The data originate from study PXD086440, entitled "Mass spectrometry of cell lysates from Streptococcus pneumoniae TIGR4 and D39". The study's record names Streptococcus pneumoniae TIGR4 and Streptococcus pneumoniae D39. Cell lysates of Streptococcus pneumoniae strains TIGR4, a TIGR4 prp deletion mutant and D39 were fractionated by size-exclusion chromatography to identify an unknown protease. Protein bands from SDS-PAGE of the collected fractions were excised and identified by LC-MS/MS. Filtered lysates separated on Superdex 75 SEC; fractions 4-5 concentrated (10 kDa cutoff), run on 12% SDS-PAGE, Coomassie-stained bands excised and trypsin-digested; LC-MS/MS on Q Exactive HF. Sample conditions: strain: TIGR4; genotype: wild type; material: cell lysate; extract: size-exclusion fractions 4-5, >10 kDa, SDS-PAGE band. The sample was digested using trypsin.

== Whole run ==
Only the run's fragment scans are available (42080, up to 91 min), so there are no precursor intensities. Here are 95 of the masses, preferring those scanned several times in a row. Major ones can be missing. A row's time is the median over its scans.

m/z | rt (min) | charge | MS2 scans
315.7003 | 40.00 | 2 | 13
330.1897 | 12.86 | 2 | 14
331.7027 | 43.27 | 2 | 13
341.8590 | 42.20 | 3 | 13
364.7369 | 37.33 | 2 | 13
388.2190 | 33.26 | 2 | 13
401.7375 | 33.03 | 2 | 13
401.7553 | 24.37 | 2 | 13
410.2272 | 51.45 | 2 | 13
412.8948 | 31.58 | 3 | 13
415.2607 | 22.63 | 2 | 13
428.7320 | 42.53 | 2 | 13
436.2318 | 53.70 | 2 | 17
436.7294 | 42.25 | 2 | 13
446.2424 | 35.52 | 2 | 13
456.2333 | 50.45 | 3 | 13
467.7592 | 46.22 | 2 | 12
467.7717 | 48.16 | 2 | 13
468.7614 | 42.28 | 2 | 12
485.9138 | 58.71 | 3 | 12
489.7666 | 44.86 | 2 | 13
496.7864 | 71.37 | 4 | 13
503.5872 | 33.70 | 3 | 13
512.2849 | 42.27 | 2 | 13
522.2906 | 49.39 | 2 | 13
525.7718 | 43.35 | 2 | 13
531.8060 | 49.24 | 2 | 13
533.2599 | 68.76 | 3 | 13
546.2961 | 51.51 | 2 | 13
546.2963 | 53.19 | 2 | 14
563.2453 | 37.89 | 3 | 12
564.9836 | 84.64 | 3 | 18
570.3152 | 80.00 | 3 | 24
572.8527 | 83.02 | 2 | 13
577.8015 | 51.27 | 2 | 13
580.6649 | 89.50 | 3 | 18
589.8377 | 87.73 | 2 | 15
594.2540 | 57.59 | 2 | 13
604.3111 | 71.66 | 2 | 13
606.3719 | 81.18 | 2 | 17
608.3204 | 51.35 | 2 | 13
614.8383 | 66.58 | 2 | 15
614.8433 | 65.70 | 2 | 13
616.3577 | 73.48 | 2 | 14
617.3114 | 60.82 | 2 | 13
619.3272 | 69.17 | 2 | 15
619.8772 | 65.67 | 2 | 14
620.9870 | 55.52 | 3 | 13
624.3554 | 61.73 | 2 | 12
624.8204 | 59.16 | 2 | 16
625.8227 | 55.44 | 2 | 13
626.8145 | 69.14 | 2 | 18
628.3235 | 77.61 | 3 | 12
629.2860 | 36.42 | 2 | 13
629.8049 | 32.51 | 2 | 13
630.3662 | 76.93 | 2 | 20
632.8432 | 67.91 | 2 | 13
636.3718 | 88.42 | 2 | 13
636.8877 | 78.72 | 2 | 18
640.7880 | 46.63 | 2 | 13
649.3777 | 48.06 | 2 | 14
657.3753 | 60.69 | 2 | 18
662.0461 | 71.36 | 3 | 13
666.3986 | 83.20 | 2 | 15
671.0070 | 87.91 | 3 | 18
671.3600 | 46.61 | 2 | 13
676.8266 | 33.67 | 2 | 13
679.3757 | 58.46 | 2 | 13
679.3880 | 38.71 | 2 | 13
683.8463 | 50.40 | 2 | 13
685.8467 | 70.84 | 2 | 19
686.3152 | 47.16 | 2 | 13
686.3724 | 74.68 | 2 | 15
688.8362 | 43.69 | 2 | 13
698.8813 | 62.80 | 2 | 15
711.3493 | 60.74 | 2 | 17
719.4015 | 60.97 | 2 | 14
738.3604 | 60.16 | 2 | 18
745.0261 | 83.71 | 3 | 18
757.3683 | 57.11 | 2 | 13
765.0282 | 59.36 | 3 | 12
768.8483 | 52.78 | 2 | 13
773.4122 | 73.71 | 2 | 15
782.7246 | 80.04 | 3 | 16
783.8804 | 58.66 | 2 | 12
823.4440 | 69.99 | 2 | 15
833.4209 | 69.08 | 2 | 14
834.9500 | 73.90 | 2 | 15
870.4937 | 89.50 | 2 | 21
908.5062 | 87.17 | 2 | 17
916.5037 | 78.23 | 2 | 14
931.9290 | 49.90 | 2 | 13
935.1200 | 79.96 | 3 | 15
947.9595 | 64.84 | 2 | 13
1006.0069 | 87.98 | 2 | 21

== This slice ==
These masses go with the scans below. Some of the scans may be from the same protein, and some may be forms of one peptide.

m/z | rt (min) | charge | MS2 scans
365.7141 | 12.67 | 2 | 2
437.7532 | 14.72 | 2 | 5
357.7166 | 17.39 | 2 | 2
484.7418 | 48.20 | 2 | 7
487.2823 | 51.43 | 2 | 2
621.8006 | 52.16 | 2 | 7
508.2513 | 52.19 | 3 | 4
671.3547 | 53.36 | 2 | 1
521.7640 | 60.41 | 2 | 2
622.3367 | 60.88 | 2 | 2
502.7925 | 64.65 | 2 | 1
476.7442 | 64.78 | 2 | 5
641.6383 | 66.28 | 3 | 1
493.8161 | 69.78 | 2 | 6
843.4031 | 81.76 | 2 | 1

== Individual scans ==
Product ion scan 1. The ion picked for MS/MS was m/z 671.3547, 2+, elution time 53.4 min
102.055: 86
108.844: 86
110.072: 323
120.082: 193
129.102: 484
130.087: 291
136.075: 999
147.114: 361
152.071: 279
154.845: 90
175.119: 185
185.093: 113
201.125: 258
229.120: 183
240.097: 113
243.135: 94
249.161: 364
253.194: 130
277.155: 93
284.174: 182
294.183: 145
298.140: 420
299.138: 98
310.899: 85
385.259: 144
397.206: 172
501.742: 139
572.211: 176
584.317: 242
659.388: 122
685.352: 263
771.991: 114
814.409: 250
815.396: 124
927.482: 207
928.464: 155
Leading candidate: DLSVIETPPTNR (99%)
Fragment matches: 102.055 [imm E], 175.119 [y1], 201.125 [a2], 229.120 [b2], 298.140 [b3-H2O], 397.206 [b4-H2O], 584.317 [y5], 685.352 [y6], 814.409 [y7], 927.482 [y8]

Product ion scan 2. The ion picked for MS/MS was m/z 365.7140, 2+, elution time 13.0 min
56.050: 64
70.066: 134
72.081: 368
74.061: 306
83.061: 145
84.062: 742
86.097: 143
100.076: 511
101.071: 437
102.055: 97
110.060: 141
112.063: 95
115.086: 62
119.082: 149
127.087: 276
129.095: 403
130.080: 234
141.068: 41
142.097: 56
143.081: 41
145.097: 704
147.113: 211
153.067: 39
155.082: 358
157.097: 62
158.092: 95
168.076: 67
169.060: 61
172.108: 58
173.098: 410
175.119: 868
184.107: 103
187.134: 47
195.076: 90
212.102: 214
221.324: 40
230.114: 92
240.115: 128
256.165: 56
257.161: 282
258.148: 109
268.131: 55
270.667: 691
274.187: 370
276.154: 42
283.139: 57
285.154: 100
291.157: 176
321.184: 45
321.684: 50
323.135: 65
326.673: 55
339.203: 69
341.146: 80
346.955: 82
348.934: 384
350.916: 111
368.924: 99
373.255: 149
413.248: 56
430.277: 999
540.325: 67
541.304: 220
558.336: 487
Leading candidate: ATQGVVR (98%)
Fragment matches: 72.081 [imm V], 74.061 [imm T], 101.071 [imm Q], 145.097 [a2], 155.082 [b2-H2O], 158.092 [y1-NH3], 175.119 [y1], 256.165 [internal-GVV], 257.161 [y2-NH3], 274.187 [y2], 283.139 [b3-H2O], 285.154 [internal-QGV], 321.684 [y6-NH3++], 341.146 [b4-NH3], 373.255 [y3], 413.248 [y4-NH3], 430.277 [y4], 541.304 [y5-NH3], 558.336 [y5]

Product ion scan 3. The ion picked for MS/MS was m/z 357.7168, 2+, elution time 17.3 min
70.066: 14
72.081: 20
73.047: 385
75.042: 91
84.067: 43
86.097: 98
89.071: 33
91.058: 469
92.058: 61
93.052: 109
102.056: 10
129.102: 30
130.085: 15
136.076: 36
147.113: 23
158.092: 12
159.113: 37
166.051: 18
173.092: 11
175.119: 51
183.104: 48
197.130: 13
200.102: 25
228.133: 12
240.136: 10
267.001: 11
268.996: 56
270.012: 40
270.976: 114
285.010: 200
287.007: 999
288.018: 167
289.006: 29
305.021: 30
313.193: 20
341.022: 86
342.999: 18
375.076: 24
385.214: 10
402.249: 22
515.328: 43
Leading candidate: no reliable match

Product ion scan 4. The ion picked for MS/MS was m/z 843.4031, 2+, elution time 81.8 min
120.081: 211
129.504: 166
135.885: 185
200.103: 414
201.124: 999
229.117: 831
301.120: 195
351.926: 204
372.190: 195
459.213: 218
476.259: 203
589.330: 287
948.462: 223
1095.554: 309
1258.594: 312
Leading candidate: DLAQYFTEELQNSK (90%)
Fragment matches: 120.081 [imm F], 200.103 [internal-AQ], 201.124 [a2], 229.117 [b2], 459.213 [y4-NH3], 589.330 [y5], 948.462 [y8], 1258.594 [y10]

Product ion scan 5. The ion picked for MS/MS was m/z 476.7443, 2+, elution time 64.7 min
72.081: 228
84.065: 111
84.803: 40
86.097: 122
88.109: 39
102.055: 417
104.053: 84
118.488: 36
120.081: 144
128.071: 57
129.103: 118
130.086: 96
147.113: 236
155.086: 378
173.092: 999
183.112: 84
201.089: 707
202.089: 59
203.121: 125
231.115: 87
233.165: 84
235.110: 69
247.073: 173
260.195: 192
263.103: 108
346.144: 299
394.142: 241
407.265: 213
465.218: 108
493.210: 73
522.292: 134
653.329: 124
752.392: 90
Leading candidate: AEVMDFIK (99%)
Fragment matches: 72.081 [imm V], 86.097 [imm L/I], 102.055 [imm E], 104.053 [imm M], 120.081 [imm F], 129.103 [y1-H2O], 130.086 [y1-NH3], 147.113 [y1], 173.092 [a2], 201.089 [b2], 203.121 [internal-VM-CO], 231.115 [internal-VM], 247.073 [internal-MD], 260.195 [y2], 263.103 [internal-DF], 346.144 [internal-VMD], 394.142 [internal-MDF], 407.265 [y3], 493.210 [internal-VMDF], 522.292 [y4], 653.329 [y5], 752.392 [y6]

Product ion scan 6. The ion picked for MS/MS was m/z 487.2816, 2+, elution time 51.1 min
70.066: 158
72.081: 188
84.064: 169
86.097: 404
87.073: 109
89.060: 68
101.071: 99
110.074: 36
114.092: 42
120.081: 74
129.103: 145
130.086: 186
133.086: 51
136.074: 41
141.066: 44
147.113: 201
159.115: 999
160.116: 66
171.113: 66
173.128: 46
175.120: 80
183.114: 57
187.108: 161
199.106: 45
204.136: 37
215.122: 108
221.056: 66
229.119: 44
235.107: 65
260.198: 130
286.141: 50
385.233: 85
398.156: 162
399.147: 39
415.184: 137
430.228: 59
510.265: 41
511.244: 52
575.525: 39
Leading candidate: unidentified

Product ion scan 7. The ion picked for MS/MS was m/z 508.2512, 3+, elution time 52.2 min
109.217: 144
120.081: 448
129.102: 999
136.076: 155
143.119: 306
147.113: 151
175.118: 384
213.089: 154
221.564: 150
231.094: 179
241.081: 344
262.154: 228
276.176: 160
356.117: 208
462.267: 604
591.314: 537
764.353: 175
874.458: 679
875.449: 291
Leading candidate: EEDFKPSVESLSR (90%)
Fragment matches: 120.081 [imm F], 175.118 [y1], 231.094 [a2], 241.081 [b2-H2O], 262.154 [y2], 462.267 [y4], 591.314 [y5], 874.458 [y8]

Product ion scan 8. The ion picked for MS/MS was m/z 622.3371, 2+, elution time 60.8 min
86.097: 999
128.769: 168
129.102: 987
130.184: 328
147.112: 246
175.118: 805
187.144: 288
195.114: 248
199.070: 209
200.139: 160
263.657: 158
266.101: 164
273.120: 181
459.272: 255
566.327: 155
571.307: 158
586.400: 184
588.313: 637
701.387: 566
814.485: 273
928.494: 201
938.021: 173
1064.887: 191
Leading candidate: ESVNLIEGNLR (99%)
Fragment matches: 86.097 [imm L/I], 175.118 [y1], 199.070 [b2-H2O], 459.272 [y4], 588.313 [y5], 701.387 [y6], 814.485 [y7]

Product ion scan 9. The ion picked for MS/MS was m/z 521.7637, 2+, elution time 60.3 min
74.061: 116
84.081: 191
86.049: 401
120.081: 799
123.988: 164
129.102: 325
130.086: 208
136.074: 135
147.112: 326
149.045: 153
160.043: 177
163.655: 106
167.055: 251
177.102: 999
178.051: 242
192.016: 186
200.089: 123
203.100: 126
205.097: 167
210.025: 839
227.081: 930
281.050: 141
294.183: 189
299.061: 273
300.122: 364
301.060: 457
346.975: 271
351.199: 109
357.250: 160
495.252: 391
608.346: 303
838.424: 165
Leading candidate: GFTELGSGFK (99%)
Fragment matches: 84.081 [imm K-NH3], 120.081 [imm F], 129.102 [y1-H2O], 130.086 [y1-NH3], 147.112 [y1], 177.102 [a2], 205.097 [b2], 294.183 [y2], 351.199 [y3], 495.252 [y5], 608.346 [y6], 838.424 [y8]

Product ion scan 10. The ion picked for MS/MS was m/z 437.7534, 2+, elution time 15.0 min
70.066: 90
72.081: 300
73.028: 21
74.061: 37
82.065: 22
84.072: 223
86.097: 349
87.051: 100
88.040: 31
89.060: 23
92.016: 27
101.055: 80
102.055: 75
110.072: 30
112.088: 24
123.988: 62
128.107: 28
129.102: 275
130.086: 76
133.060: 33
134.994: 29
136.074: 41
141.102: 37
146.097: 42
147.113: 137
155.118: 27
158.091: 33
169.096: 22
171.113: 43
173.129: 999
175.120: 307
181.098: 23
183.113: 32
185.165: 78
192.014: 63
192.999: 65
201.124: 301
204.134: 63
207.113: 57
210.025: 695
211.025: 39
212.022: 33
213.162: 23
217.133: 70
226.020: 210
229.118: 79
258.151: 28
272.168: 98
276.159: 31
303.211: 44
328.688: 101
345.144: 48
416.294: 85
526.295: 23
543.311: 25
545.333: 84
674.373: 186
Leading candidate: SIEEIKR (98%)
Fragment matches: 86.097 [imm L/I], 102.055 [imm E], 158.091 [y1-NH3], 173.129 [a2], 175.120 [y1], 183.113 [b2-H2O], 201.124 [b2], 303.211 [y2], 328.688 [y5-H2O++], 416.294 [y3], 545.333 [y4], 674.373 [y5]

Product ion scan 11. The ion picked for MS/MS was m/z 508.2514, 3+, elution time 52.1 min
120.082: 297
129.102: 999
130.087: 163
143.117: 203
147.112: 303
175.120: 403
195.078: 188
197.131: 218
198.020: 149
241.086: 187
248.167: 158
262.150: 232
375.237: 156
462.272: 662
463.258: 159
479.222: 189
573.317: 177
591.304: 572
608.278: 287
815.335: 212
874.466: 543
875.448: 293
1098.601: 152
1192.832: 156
The same precursor as scan 7 and at about the same time. Recurring here: scan 7's y1, y2, y4, y5 and y8.
Leading candidate: EEDFKPSVESLSR (99%)
Fragment matches: 120.082 [imm F], 175.120 [y1], 241.086 [b2-H2O], 262.150 [y2], 375.237 [y3], 462.272 [y4], 591.304 [y5], 874.466 [y8]

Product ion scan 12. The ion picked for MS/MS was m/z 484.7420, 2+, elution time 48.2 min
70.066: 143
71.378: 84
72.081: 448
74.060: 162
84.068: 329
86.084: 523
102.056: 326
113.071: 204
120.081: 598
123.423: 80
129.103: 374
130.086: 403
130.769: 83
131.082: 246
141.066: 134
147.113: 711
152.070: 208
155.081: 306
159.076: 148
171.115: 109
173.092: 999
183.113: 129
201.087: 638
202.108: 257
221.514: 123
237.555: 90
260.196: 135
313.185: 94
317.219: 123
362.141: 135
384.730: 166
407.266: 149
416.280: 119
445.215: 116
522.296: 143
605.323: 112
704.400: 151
Against scan 5, the neutral mass is about 16.00 Da heavier. Recurring here: that scan's b2, y1, y2, y3 and y4.
Leading candidate: AEVM[+15.9949]DFIK (99%)
Fragment matches: 72.081 [imm V], 102.056 [imm E], 120.081 [imm F], 129.103 [y1-H2O], 130.086 [y1-NH3], 147.113 [y1], 173.092 [a2], 201.087 [b2], 260.196 [y2], 362.141 [internal-VM[+15.9949]D], 407.266 [y3], 522.296 [y4], 704.400 [y6-CH4SO]

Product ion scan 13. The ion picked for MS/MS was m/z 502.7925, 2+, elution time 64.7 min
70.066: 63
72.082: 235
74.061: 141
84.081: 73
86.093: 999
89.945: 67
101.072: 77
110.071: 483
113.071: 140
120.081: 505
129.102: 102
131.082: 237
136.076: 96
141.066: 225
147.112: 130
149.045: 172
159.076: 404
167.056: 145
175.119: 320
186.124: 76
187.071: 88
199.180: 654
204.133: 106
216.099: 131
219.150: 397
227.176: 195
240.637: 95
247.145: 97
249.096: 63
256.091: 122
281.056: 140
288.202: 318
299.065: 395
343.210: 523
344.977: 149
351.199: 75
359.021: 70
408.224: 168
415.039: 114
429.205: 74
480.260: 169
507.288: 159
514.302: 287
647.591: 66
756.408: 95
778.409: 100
Leading candidate: LLVGDVGFGK (99%)
Fragment matches: 72.082 [imm V], 84.081 [imm K-NH3], 120.081 [imm F], 129.102 [y1-H2O], 147.112 [y1], 186.124 [y2-H2O], 199.180 [a2], 204.133 [y2], 227.176 [b2], 351.199 [y3], 408.224 [y4], 507.288 [y5], 778.409 [y8]

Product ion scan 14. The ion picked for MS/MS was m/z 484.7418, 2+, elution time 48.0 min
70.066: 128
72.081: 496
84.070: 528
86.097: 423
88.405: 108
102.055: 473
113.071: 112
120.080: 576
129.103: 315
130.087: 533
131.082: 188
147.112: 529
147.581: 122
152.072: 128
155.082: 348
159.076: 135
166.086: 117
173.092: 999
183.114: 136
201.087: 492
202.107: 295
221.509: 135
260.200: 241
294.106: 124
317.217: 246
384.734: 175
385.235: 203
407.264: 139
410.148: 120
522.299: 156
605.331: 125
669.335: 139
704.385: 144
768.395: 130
Same precursor as scan 12 and at about the same time. Recurring here: that scan's b2, y1, y2, y3 and y4.
Leading candidate: AEVM[+15.9949]DFIK (99%)
Fragment matches: 72.081 [imm V], 86.097 [imm L/I], 102.055 [imm E], 120.080 [imm F], 129.103 [y1-H2O], 130.087 [y1-NH3], 147.112 [y1], 173.092 [a2], 201.087 [b2], 260.200 [y2], 407.264 [y3], 522.299 [y4], 605.331 [y5-CH4SO], 669.335 [y5], 768.395 [y6]

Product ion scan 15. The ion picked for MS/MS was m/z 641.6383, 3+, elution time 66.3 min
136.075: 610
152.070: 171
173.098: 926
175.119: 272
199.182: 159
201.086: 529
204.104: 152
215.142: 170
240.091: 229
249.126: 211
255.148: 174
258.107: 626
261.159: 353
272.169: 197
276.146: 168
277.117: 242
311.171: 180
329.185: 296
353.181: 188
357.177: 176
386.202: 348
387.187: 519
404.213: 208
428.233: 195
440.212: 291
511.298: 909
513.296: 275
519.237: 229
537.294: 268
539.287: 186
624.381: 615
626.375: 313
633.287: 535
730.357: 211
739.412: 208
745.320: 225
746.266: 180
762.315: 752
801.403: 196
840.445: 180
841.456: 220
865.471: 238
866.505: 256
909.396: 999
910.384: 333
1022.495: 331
Leading candidate: AEGVATVDSALFENDQEK (99%)
Fragment matches: 201.086 [b2], 258.107 [b3], 357.177 [b4], 386.202 [y3-H2O], 387.187 [y3-NH3], 404.213 [y3], 519.237 [y4], 633.287 [y5], 762.315 [y6], 909.396 [y7], 1022.495 [y8]

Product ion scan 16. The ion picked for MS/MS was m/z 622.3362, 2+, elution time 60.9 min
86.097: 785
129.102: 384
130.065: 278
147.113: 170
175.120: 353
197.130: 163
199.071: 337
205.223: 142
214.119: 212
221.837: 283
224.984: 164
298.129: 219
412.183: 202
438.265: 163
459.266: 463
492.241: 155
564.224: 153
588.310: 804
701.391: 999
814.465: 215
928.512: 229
The same precursor as scan 8 and at about the same time. Recurring here: that scan's y1, y4, y5 and y6.
Leading candidate: ESVNLIEGNLR (99%)
Fragment matches: 86.097 [imm L/I], 175.120 [y1], 199.071 [b2-H2O], 214.119 [internal-VN], 412.183 [b4-H2O], 459.266 [y4], 588.310 [y5], 701.391 [y6], 814.465 [y7], 928.512 [y8]

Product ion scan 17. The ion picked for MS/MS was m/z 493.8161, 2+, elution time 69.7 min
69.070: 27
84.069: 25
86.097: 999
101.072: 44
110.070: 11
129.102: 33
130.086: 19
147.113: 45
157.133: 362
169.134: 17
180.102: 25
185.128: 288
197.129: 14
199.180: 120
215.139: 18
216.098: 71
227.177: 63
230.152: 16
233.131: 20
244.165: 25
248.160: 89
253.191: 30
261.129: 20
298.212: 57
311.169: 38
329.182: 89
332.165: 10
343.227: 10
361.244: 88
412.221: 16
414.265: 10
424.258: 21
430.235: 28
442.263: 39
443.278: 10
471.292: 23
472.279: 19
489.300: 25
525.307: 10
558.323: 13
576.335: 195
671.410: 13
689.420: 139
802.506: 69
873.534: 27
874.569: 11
Leading candidate: LAILSQLTK (99%)
Fragment matches: 86.097 [imm L/I], 101.072 [imm Q], 129.102 [y1-H2O], 130.086 [y1-NH3], 147.113 [y1], 157.133 [a2], 185.128 [b2], 197.129 [internal-LT-H2O], 199.180 [internal-IL-CO], 215.139 [internal-LT], 216.098 [internal-SQ], 227.177 [internal-IL], 230.152 [y2-H2O], 248.160 [y2], 298.212 [b3], 311.169 [internal-LSQ-H2O], 329.182 [internal-LSQ], 361.244 [y3], 442.263 [internal-ILSQ], 471.292 [y4-H2O], 472.279 [y4-NH3], 489.300 [y4], 558.323 [y5-H2O], 576.335 [y5], 671.410 [y6-H2O], 689.420 [y6], 802.506 [y7], 873.534 [y8]

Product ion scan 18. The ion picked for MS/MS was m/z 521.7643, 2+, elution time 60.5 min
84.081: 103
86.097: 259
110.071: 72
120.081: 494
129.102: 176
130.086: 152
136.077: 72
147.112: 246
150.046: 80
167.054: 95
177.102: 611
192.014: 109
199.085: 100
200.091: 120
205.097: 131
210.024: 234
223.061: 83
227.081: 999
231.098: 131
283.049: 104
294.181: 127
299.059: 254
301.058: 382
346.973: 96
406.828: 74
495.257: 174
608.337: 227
The same precursor as scan 9 and at about the same time. Recurring here: scan 9's b2, y1, y2, y5 and y6.
Leading candidate: GFTELGSGFK (99%)
Fragment matches: 84.081 [imm K-NH3], 86.097 [imm L/I], 120.081 [imm F], 129.102 [y1-H2O], 130.086 [y1-NH3], 147.112 [y1], 177.102 [a2], 205.097 [b2], 231.098 [internal-TE], 294.181 [y2], 495.257 [y5], 608.337 [y6]

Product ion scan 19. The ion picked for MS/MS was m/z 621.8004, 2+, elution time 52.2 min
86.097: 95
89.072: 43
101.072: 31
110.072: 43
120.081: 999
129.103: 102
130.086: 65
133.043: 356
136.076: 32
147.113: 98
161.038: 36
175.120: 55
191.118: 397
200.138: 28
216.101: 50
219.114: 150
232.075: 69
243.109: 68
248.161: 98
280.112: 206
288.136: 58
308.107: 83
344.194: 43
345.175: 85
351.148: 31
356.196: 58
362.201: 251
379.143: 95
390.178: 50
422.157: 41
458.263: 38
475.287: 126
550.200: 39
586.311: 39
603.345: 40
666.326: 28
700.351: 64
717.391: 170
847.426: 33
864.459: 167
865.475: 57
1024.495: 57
Leading candidate: FAC[+57.0215]FNQINTK (99%)
Fragment matches: 86.097 [imm L/I], 101.072 [imm Q], 120.081 [imm F], 129.103 [y1-H2O], 130.086 [y1-NH3], 133.043 [imm C(cam)], 147.113 [y1], 191.118 [a2], 219.114 [b2], 232.075 [internal-AC[+57.0215]], 243.109 [internal-NQ], 248.161 [y2], 280.112 [internal-C[+57.0215]F-CO], 308.107 [internal-C[+57.0215]F], 344.194 [y3-H2O], 345.175 [y3-NH3], 351.148 [a3], 356.196 [internal-NQI], 362.201 [y3], 379.143 [b3], 390.178 [internal-FNQ], 458.263 [y4-NH3], 475.287 [y4], 586.311 [y5-NH3], 603.345 [y5], 700.351 [y6-NH3], 717.391 [y6], 847.426 [y7-NH3], 864.459 [y7], 1024.495 [y8]

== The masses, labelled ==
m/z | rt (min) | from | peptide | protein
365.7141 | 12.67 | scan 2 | ATQGVVR | glyS
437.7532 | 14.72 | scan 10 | SIEEIKR | mfd
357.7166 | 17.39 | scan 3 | unknown | -
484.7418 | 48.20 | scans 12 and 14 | AEVM[+15.9949]DFIK | glyS
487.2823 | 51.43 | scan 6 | unknown | -
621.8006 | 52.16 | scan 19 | FAC[+57.0215]FNQINTK | glyS
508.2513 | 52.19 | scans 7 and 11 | EEDFKPSVESLSR | glyS
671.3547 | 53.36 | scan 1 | DLSVIETPPTNR | mfd
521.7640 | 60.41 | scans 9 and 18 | GFTELGSGFK | mfd
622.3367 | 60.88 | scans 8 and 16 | ESVNLIEGNLR | mfd
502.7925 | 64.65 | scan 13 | LLVGDVGFGK | mfd
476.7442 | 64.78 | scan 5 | AEVMDFIK | glyS
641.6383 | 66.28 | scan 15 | AEGVATVDSALFENDQEK | glyS
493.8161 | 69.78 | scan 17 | LAILSQLTK | glyS
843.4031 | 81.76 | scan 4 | DLAQYFTEELQNSK | mfd

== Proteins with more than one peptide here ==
- Scans 1, 4, 8, 9, 10, 13, 16 and 18: 6 peptides of Transcription-repair-coupling factor (mfd, A0A0H2UMR6). These scans cover residues 316-329, 435-445, 620-626, 637-646, 784-795 and 947-956 of its 1169 residues.
- Scans 2, 5, 7, 11, 12, 14, 15, 17 and 19: 6 peptides of Glycine--tRNA ligase beta subunit (glyS, Q04JM8). These scans cover residues 482-488, 520-527, 569-581, 589-606, 656-664 and 669-678 of its 678 residues.